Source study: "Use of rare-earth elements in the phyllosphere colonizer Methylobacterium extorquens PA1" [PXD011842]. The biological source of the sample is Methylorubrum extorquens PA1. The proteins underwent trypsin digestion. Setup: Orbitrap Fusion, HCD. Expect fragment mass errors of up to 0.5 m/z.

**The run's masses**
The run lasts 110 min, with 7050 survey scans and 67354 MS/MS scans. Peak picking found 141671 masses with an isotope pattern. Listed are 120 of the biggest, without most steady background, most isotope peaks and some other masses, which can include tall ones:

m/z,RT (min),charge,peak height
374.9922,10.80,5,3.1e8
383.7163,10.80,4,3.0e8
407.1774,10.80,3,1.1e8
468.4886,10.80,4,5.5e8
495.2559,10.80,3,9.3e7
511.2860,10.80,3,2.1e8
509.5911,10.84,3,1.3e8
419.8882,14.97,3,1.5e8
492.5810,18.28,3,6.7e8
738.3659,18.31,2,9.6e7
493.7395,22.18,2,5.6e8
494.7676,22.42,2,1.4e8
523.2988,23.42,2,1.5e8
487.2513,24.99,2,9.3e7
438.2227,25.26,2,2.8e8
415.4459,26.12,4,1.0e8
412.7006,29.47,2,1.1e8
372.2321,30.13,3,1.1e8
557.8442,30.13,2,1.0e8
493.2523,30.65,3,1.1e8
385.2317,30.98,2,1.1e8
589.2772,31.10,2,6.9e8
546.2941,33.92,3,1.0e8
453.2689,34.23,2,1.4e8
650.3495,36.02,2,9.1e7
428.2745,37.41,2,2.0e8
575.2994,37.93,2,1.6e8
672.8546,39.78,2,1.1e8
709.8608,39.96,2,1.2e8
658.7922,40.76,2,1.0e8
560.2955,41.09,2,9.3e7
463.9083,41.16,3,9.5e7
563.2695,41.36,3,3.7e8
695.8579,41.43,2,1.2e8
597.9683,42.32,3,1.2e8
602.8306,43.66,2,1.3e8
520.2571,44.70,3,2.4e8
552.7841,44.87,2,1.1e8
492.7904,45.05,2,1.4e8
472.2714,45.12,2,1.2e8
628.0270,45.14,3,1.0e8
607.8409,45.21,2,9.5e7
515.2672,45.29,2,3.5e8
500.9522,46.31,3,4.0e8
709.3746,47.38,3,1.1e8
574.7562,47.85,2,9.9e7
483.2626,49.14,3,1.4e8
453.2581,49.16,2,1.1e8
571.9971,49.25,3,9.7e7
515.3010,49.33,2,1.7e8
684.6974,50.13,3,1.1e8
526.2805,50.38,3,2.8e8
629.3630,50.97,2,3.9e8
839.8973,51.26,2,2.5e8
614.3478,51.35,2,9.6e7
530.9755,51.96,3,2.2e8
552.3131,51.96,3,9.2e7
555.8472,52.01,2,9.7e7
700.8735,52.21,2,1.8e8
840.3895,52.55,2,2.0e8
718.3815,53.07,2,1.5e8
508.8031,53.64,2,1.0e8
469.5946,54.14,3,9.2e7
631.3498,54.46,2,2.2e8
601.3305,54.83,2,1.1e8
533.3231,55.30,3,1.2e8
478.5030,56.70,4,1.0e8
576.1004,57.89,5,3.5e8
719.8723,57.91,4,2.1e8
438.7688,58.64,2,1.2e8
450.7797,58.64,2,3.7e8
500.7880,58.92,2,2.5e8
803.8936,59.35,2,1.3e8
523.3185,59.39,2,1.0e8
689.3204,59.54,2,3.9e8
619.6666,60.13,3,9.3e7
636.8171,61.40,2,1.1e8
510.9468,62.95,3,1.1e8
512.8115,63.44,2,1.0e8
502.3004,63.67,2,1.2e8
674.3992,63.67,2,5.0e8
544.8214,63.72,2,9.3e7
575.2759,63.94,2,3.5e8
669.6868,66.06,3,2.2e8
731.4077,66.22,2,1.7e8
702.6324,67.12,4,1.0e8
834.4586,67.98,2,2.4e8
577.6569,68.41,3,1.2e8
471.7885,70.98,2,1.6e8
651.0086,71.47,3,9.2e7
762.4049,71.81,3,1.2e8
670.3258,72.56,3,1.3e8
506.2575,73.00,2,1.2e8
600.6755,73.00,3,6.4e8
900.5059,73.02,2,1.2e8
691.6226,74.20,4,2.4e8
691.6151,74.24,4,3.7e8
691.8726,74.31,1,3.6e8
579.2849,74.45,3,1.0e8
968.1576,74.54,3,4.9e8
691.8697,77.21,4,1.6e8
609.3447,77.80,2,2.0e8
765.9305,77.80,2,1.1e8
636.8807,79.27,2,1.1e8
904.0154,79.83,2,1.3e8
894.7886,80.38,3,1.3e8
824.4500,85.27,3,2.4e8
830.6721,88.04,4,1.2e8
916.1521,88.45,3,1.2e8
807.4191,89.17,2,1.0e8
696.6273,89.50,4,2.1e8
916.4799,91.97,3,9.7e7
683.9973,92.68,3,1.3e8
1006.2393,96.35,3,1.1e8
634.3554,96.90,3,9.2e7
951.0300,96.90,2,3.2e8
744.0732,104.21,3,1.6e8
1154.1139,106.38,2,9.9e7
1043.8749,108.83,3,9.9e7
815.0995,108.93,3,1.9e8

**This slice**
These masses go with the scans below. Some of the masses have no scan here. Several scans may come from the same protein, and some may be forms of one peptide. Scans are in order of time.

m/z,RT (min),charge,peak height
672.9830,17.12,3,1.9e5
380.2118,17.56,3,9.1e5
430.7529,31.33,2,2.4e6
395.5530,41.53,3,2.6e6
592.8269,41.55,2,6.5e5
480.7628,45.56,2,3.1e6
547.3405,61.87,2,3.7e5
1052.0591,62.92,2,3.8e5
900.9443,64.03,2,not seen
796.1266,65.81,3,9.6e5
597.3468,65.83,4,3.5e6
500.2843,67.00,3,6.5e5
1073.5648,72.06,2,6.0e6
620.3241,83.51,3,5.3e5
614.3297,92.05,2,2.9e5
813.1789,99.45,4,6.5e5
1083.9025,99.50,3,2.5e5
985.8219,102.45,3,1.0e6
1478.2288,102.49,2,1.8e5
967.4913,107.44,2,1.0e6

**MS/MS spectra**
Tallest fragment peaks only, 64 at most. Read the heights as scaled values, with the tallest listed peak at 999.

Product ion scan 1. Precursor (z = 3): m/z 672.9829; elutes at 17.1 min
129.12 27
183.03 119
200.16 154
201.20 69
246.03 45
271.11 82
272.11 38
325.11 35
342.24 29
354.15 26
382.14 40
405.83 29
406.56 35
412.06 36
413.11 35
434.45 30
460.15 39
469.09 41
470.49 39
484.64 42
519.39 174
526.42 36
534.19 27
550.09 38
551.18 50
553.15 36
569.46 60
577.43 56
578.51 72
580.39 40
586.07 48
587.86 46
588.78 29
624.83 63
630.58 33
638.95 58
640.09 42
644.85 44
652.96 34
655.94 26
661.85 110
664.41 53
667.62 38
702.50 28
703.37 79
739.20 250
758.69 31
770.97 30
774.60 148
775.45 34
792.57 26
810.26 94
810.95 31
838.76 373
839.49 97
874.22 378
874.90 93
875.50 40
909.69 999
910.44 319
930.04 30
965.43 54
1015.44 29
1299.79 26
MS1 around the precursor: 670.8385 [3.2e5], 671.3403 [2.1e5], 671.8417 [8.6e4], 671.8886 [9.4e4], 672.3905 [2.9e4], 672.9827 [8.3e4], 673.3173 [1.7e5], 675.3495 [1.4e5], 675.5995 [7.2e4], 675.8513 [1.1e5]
Call: AQAAEREQAAEAGC[Carbamidomethyl]NERR
Conf.: 0.50
Could also be: something else (confidence 0.50)
From: Uncharacterized protein (TK0001_5975, A0A2N9AYY0, Methylorubrum extorquens), if the peptide is right
Matched peaks:
183.03,b2-NH3
200.16,b2
271.11,b3
325.11,b4-NH3
342.24,b4
460.15,y3
578.51,b11²⁺
739.20,b7-NH3
838.76,y14²⁺
874.22,y15²⁺
909.69,y16²⁺

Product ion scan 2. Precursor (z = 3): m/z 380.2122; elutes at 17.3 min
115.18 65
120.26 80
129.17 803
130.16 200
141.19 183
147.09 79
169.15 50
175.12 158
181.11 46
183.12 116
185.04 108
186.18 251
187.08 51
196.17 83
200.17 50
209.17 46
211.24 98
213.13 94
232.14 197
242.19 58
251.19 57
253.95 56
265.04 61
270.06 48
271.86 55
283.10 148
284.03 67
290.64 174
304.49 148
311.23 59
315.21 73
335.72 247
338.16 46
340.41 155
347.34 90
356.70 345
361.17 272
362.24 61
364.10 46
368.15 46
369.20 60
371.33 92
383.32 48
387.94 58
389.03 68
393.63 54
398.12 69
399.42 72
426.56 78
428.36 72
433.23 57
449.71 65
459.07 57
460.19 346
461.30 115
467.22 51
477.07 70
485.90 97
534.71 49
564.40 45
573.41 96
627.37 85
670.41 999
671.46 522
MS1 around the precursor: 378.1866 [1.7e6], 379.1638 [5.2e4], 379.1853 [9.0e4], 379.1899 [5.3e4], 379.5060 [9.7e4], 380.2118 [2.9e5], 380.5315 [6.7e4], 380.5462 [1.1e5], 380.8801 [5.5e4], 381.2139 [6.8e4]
Call: APDGKPLVEGR
Conf.: 0.99
From: ThiJ/PfpI domain protein (Mchl_4837, B7KSD5, Methylorubrum extorquens)
Matched peaks:
141.19,a2
169.15,b2
175.12,y1
232.14,y2
335.72,y6²⁺
340.41,b7²⁺
356.70,y10³⁺
361.17,y3
362.24,y3+i
428.36,y8²⁺
460.19,y4
461.30,y4+i
485.90,y9²⁺
573.41,y5
670.41,y6
671.46,y6+i

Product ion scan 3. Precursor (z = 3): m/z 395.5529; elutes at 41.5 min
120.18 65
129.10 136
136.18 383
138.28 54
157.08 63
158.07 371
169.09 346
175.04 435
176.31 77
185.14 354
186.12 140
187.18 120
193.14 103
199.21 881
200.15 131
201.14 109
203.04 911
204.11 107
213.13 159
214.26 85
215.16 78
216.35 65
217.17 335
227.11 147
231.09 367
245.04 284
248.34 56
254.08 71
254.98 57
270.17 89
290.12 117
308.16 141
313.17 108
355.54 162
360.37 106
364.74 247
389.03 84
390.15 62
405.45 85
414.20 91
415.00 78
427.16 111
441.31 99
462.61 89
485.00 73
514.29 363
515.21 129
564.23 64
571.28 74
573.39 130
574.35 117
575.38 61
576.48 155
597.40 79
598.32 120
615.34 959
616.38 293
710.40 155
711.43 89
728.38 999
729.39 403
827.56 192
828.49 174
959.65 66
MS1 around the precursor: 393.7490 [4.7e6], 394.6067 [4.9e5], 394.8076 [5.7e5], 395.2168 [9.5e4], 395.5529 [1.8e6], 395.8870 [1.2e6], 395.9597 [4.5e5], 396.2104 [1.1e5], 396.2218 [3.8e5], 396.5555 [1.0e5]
Call: ILMVLTSHDR
Conf.: 0.99
From: ThiJ/PfpI domain protein (Mchl_4837, B7KSD5, Methylorubrum extorquens)
Matched peaks:
157.08,y1-H2O
175.04,y1
199.21,a2
227.11,b2
290.12,y2
308.16,y5²⁺
364.74,y6²⁺
405.45,y7-H2O²⁺
414.20,y7²⁺
427.16,y3
514.29,y4
515.21,y4+i
598.32,y5-NH3
615.34,y5
616.38,y5+i
728.38,y6
729.39,y6+i
827.56,y7

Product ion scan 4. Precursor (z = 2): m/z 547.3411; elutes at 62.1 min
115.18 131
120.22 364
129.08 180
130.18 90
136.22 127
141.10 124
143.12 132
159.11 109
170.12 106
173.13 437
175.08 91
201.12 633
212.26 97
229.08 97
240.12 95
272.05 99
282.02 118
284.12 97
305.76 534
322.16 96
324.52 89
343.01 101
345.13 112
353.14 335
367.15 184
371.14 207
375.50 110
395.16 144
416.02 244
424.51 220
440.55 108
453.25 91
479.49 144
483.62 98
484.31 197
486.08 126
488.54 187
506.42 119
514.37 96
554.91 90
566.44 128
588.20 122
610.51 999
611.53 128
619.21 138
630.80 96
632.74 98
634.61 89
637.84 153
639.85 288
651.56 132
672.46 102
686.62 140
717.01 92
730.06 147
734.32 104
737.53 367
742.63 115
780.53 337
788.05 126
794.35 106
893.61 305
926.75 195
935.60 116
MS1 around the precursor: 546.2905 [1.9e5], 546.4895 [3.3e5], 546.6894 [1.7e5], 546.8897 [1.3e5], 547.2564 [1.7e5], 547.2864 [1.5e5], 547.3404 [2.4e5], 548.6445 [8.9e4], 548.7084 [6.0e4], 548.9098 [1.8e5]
Call: TVLGLPPGALR
Conf.: 0.99
From: Glutamate 5-kinase (proB, A0AAX3WBN0, Methylorubrum extorquens)
Matched peaks:
173.13,a2
175.08,y1
201.12,b2
305.76,y6²⁺
353.14,b4-H2O
371.14,b4
484.31,b5
610.51,y6
611.53,y6+i
780.53,y8
893.61,y9

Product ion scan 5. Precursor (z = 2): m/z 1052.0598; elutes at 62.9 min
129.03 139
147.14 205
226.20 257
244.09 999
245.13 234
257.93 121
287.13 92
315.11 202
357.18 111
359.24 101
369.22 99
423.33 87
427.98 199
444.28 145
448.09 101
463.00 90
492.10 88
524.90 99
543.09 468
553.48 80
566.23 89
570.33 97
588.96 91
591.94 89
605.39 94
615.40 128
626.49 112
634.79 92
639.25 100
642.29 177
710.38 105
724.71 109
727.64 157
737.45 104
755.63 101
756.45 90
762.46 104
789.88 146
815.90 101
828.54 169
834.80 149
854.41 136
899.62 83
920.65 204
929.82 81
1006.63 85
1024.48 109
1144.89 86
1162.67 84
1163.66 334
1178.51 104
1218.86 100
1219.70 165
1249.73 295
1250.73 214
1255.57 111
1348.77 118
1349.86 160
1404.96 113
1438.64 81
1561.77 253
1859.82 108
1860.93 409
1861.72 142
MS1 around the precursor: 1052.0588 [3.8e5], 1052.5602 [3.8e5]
Call: DAGAEVVLVSPEGGRPPLDPK
Conf.: 0.99
From: ThiJ/PfpI domain protein (Mchl_4837, B7KSD5, Methylorubrum extorquens)
Matched peaks:
129.03,y1-H2O
147.14,y1
226.20,y2-H2O or b3-H2O
244.09,b3 or y2
287.13,a4
315.11,b4
359.24,y3
444.28,b5
543.09,b6
642.29,b7
737.45,b8-H2O
854.41,b9
1162.67,y11
1249.73,y12
1250.73,y12+i
1348.77,y13
1859.82,b19 or y18

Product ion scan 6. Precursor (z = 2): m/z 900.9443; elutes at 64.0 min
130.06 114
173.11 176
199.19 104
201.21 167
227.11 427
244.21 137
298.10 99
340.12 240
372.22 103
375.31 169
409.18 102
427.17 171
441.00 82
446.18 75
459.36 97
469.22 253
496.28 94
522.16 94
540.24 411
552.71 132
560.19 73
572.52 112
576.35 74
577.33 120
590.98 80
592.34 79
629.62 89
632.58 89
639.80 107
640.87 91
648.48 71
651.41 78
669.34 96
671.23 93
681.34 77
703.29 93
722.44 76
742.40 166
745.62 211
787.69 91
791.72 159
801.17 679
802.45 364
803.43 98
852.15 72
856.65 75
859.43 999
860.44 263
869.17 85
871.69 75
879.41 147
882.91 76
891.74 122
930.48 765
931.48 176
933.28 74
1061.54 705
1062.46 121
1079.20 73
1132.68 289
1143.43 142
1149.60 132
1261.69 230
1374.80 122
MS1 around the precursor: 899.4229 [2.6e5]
Call: VTPEIEAMAGGPASDLSR
Conf.: 0.99
From: Glutamate 5-kinase (proB, A0AAX3WBN0, Methylorubrum extorquens)
Matched peaks:
173.11,a2
201.21,b2
244.21,y2-H2O
298.10,b3
375.31,y3
409.18,b4-H2O
427.17,b4
540.24,b5
560.19,y5-NH3
577.33,y5
648.48,y6
651.41,b6-H2O
669.34,b6
722.44,b7-H2O
801.17,y16²⁺
802.45,y8
803.43,y8+i
859.43,y9
860.44,y9+i
930.48,y10
931.48,y10+i
1061.54,y11
1062.46,y11+i
1132.68,y12
1261.69,y13
1374.80,y14

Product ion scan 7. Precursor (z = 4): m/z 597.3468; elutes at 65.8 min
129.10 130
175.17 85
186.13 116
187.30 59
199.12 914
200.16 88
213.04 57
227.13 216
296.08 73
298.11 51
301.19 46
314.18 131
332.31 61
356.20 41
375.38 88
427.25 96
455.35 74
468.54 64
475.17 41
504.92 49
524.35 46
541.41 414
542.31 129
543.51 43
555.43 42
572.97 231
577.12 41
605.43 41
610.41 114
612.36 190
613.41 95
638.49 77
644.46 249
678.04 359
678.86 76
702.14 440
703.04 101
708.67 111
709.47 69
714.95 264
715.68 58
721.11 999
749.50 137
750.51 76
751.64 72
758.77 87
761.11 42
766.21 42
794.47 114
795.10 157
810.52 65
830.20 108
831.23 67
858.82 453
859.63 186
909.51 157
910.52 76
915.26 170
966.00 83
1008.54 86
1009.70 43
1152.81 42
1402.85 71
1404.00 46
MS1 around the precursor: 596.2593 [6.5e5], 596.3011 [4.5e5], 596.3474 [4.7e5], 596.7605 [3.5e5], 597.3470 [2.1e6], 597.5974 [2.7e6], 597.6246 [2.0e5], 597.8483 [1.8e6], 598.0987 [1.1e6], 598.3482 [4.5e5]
Call: LIETTLGAGKPLALVC[Carbamidomethyl]HAPGVLR
Conf.: 0.99
From: ThiJ/PfpI domain protein (Mchl_4837, B7KSD5, Methylorubrum extorquens)
Matched peaks:
175.17,y1
199.12,a2
227.13,b2
356.20,b3
375.38,y7²⁺
427.25,y4-NH3
455.35,y8²⁺
504.92,y9²⁺
524.35,y5-NH3
541.41,y5
542.31,y5+i
572.97,y17³⁺
612.36,y6
613.41,y6+i
644.46,y19³⁺ or y12-H2O²⁺
678.04,y20³⁺
702.14,y13²⁺
721.11,y21³⁺
749.50,y7
750.51,y7+i
758.77,y22³⁺
766.21,y14²⁺
794.47,y15²⁺
810.52,b16-H2O²⁺
830.20,y16²⁺
858.82,y17²⁺
909.51,y8
910.52,y8+i
915.26,y18²⁺
966.00,y19²⁺
1008.54,y9
1009.70,y9+i
1402.85,y13
1404.00,y13+i

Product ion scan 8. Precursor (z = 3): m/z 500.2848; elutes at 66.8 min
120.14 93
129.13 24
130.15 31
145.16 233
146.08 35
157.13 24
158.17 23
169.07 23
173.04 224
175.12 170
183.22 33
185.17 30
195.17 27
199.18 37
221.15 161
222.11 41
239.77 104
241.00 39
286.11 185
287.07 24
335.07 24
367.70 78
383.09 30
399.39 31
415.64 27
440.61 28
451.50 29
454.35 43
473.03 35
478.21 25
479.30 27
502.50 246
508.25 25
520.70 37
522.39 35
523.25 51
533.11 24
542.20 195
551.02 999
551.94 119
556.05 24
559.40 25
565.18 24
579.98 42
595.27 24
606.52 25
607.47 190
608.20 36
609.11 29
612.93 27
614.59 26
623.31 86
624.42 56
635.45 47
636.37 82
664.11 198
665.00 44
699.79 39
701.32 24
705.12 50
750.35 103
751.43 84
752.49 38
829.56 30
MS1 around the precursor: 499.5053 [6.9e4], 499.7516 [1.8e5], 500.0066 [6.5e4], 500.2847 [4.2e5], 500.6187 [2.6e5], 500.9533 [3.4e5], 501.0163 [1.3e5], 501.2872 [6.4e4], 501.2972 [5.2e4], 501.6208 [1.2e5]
Call: TALLPPALEDFRR
Conf.: 0.99
From: Glutamate 5-kinase (proB, A0AAX3WBN0, Methylorubrum extorquens)
Matched peaks:
120.14,Imm-F
145.16,a2
173.04,b2
175.12,y1
239.77,y3²⁺
286.11,b3
502.50,y8²⁺ or b10-H2O²⁺
542.20,y9-NH3²⁺ or y9-H2O²⁺
551.02,y9²⁺
607.47,y10²⁺
664.11,y11²⁺

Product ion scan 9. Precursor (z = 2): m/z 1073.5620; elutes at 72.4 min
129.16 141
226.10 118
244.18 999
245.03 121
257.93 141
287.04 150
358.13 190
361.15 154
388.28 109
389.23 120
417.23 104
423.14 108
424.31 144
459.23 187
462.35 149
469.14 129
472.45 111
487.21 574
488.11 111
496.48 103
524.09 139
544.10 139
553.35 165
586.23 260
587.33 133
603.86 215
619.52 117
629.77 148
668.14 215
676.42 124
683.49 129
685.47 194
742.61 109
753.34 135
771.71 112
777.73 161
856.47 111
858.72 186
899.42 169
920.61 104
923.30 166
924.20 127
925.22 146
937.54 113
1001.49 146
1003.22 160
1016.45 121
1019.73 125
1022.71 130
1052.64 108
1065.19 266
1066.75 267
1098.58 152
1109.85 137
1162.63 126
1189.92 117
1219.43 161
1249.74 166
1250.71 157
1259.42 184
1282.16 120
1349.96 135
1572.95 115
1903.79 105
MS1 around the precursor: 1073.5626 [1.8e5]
Compared with scan 5, the neutral mass is about 43.00 Da heavier. Recurring here: that scan's y11 and y12. Moved by the same mass: scan 5's b4 to 358.13, b5 to 487.21, b6 to 586.23.
Call: [Carbamyl]-DAGAEVVLVSPEGGRPPLDPK
Conf.: 0.90
From: ThiJ/PfpI domain protein (Mchl_4837, B7KSD5, Methylorubrum extorquens)
Matched peaks:
129.16,y1-H2O
226.10,y2-H2O
244.18,y2
287.04,b3
358.13,b4
459.23,a5
469.14,b5-H2O
487.21,b5
488.11,b5+i
586.23,b6
587.33,b6+i
1162.63,y11
1249.74,y12
1250.71,y12+i

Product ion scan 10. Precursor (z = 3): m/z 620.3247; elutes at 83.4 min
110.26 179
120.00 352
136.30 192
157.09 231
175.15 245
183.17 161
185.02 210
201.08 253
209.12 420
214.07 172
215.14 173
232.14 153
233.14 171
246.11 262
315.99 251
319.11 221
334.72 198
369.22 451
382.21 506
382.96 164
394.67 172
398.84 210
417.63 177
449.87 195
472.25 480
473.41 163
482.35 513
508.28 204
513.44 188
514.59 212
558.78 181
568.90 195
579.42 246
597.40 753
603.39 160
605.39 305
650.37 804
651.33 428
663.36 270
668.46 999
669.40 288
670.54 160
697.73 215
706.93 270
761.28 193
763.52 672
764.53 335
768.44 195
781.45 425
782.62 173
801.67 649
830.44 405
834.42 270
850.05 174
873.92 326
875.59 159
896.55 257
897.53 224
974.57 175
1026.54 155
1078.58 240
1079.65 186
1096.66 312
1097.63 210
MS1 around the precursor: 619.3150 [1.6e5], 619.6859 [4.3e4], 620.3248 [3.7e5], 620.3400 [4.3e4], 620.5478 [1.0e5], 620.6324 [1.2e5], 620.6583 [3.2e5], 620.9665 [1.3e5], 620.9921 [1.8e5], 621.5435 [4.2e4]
Call: HAWLAALAEDIADLHGR
Conf.: 0.99
From: Glutamate 5-kinase (proB, A0AAX3WBN0, Methylorubrum extorquens)
Matched peaks:
175.15,y1
209.12,b2
215.14,y2-NH3
232.14,y2
334.72,y6²⁺
369.22,y3
382.21,b7²⁺
482.35,y4
508.28,b4
513.44,y9²⁺
579.42,b5
597.40,y5
605.39,y11²⁺
650.37,b6
651.33,b6+i
668.46,y6
669.40,y6+i
763.52,b7
764.53,b7+i
781.45,y7
782.62,y7+i
896.55,y8
1078.58,b10
1079.65,b10+i
1096.66,y10
1097.63,y10+i

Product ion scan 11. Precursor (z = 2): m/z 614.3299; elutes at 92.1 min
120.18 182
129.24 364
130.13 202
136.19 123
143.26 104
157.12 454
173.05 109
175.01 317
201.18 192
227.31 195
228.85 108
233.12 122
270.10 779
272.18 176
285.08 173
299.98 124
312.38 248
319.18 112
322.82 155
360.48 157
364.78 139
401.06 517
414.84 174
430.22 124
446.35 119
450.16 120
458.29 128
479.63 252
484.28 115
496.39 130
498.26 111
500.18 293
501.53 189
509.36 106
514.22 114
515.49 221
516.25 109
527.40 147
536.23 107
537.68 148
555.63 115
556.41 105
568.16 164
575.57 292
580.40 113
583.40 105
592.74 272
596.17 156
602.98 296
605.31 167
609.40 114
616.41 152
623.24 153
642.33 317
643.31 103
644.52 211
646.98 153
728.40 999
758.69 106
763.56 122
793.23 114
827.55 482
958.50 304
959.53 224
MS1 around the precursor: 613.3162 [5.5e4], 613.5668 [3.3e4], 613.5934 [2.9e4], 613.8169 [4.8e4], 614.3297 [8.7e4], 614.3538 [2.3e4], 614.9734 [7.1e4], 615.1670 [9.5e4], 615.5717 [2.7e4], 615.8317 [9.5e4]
Compared with scan 3, this peptide measures about 43.01 Da heavier. Shared peaks include that scan's y1, y4, y6, y6²⁺ and y7. Shifted by that mass: scan 3's b2 to 270.10.
Call: [Carbamyl]-ILMVLTSHDR
Conf.: 0.90
From: ThiJ/PfpI domain protein (Mchl_4837, B7KSD5, Methylorubrum extorquens)
Matched peaks:
129.24,a1
157.12,b1
175.01,y1
270.10,b2
364.78,y6²⁺
401.06,b3
500.18,b4
514.22,y4
536.23,y9²⁺
605.31,precursor-H2O²⁺
728.40,y6
827.55,y7
958.50,y8
959.53,y8+i

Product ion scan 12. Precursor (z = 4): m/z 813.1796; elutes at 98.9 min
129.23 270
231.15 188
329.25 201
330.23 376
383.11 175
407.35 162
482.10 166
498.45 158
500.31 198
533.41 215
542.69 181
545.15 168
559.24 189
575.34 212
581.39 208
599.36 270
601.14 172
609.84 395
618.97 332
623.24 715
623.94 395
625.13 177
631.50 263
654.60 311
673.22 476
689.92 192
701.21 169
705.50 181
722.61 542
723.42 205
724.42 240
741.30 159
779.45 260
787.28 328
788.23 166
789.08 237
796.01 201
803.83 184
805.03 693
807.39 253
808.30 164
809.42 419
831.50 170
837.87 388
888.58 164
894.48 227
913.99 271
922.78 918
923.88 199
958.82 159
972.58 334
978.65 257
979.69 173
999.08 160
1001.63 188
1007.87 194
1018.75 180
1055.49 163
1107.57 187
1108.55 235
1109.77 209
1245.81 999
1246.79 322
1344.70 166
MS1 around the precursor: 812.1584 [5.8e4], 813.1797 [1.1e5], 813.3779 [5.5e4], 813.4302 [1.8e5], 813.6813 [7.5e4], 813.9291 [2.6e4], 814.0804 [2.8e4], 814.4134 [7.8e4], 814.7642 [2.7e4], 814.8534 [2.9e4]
Call: KVTGFTNTEEEAVGLTEVVPFLVEDELKR
Conf.: 0.99
From: a variant or close relative of ThiJ/PfpI domain protein (Mchl_4837, B7KSD5, Methylorubrum extorquens)
Matched peaks:
329.25,b3
533.41,b5
618.97,b11²⁺
654.60,b12²⁺
673.22,y11²⁺
722.61,y12²⁺
787.28,y13²⁺
789.08,b15²⁺
831.50,b8-H2O
837.87,y14²⁺
888.58,y7
894.48,y15²⁺
922.78,y16²⁺
978.65,b9
979.69,b9+i
1001.63,y8
1007.87,y18²⁺
1107.57,b10
1245.81,y10
1246.79,y10+i
1344.70,y11

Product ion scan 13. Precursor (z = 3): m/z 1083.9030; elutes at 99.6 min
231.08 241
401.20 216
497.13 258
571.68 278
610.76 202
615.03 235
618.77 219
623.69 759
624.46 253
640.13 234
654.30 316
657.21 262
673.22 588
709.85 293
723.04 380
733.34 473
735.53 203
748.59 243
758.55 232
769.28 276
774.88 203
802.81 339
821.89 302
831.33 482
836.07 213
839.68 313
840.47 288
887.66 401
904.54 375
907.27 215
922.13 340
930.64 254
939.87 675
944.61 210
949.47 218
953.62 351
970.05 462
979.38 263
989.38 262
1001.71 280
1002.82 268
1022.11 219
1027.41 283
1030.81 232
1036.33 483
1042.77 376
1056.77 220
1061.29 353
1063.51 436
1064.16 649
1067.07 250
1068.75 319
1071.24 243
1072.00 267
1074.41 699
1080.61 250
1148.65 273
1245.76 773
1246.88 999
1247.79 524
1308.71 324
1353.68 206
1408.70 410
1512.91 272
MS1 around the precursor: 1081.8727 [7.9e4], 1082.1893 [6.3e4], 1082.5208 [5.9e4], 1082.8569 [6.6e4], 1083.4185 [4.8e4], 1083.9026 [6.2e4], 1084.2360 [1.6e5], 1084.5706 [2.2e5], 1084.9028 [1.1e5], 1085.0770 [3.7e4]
The same neutral mass as scan 12, in a different charge state. Recurring here: that scan's b11²⁺, b12²⁺, y8, y10 and y11²⁺.
Call: KVTGFTNTEEEAVGLTEVVPFLVEDELKR
Conf.: 0.90
From: a variant or close relative of ThiJ/PfpI domain protein (Mchl_4837, B7KSD5, Methylorubrum extorquens)
Matched peaks:
618.77,b11²⁺
623.69,y10²⁺
654.30,b12²⁺
673.22,y11²⁺
748.59,b7
839.68,b16²⁺
944.61,b18-H2O²⁺
953.62,b18²⁺
1001.71,y8
1042.77,b20-H2O²⁺
1072.00,y19²⁺
1148.65,y9
1245.76,y10
1308.71,y23²⁺
1353.68,b25²⁺

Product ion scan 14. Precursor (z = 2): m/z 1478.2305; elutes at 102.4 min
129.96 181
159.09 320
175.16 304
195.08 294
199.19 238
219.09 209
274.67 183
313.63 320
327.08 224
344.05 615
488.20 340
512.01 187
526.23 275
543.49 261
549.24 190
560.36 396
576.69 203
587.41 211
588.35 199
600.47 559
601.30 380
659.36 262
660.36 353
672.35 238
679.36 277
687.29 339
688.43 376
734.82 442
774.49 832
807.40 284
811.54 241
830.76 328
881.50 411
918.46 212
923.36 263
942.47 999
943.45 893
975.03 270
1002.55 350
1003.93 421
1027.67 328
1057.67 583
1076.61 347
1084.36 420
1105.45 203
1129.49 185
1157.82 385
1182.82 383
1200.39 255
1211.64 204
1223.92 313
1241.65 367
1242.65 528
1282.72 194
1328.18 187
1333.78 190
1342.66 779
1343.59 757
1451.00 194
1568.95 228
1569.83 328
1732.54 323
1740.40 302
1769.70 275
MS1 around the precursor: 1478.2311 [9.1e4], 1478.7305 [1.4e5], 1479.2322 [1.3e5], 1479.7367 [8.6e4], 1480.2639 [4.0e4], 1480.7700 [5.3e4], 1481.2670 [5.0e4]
Call: GADWEPFVVTDGLLITGQNPASSGPAAER
Conf.: 0.90
From: ThiJ/PfpI domain protein (Mchl_4837, B7KSD5, Methylorubrum extorquens)
Matched peaks:
159.09,Imm-W
175.16,y1
526.23,y5-NH3
543.49,y5
600.47,y6
687.29,y7
774.49,y8
918.46,y19-H2O²⁺
942.47,y10
1027.67,y21²⁺
1241.65,y13
1342.66,y14
1343.59,y14+i
1568.95,y16

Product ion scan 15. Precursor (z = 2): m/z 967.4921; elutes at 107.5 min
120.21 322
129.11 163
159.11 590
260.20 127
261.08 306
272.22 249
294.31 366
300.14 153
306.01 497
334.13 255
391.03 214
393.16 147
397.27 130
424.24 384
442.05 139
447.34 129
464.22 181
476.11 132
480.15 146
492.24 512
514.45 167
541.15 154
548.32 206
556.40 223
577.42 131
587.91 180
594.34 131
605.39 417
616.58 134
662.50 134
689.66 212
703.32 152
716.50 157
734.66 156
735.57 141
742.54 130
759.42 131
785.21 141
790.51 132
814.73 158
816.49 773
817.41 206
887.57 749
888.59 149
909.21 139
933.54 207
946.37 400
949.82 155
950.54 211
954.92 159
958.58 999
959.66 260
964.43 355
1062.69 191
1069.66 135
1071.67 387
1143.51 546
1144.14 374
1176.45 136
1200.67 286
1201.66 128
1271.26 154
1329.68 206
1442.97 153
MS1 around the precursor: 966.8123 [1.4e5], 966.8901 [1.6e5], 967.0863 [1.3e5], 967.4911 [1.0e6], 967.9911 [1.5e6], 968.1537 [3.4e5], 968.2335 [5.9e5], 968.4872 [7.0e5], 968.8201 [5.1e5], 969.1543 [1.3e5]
Call: TGFWLEELAAPYYVFK
Conf.: 0.99
From: ThiJ/PfpI domain protein (Mchl_4837, B7KSD5, Methylorubrum extorquens)
Matched peaks:
120.21,Imm-F
129.11,y1-H2O
294.31,y2
464.22,a4
492.24,b4
556.40,y4
577.42,a5
605.39,b5
716.50,b6-H2O
816.49,y6
817.41,y6+i
887.57,y7
888.59,y7+i
1071.67,y9
1200.67,y10
1201.66,y10+i
1329.68,y11
1442.97,y12

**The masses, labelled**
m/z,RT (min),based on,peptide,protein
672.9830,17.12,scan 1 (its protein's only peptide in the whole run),AQAAEREQAAEAGC[Carbamidomethyl]NERR (uncertain),"Uncharacterized protein (A0A2N9AYY0), if the peptide is right (rests on one peptide)"
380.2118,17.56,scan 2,APDGKPLVEGR,ThiJ/PfpI domain protein (B7KSD5)
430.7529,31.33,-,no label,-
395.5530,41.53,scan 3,ILMVLTSHDR,ThiJ/PfpI domain protein (B7KSD5)
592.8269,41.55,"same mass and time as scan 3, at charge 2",ILMVLTSHDR,ThiJ/PfpI domain protein (B7KSD5)
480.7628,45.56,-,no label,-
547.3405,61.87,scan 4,TVLGLPPGALR,proB
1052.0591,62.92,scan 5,DAGAEVVLVSPEGGRPPLDPK,ThiJ/PfpI domain protein (B7KSD5)
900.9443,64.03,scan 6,VTPEIEAMAGGPASDLSR,proB
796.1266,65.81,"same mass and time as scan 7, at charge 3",LIETTLGAGKPLALVC[Carbamidomethyl]HAPGVLR,ThiJ/PfpI domain protein (B7KSD5)
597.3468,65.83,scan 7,LIETTLGAGKPLALVC[Carbamidomethyl]HAPGVLR,ThiJ/PfpI domain protein (B7KSD5)
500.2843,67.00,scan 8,TALLPPALEDFRR,proB
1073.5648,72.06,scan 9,[Carbamyl]-DAGAEVVLVSPEGGRPPLDPK,ThiJ/PfpI domain protein (B7KSD5)
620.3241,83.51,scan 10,HAWLAALAEDIADLHGR,proB
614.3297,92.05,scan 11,[Carbamyl]-ILMVLTSHDR,ThiJ/PfpI domain protein (B7KSD5)
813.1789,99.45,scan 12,KVTGFTNTEEEAVGLTEVVPFLVEDELKR,a variant or close relative of ThiJ/PfpI domain protein (B7KSD5)
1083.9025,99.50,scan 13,KVTGFTNTEEEAVGLTEVVPFLVEDELKR,a variant or close relative of ThiJ/PfpI domain protein (B7KSD5)
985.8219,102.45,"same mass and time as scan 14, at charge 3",GADWEPFVVTDGLLITGQNPASSGPAAER,ThiJ/PfpI domain protein (B7KSD5)
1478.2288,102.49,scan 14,GADWEPFVVTDGLLITGQNPASSGPAAER,ThiJ/PfpI domain protein (B7KSD5)
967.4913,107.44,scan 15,TGFWLEELAAPYYVFK,ThiJ/PfpI domain protein (B7KSD5)

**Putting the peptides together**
- Scans 2, 3, 5, 7, 9, 11, 12, 13, 14 and 15: 7 peptides of ThiJ/PfpI domain protein (Mchl_4837, B7KSD5, Methylorubrum extorquens) or of its close relatives.
- Scans 4, 6, 8 and 10: 4 peptides of Glutamate 5-kinase (proB, A0AAX3WBN0, Methylorubrum extorquens). These scans cover residues 2-14, 34-50, 67-77 and 203-220 of its 377 residues.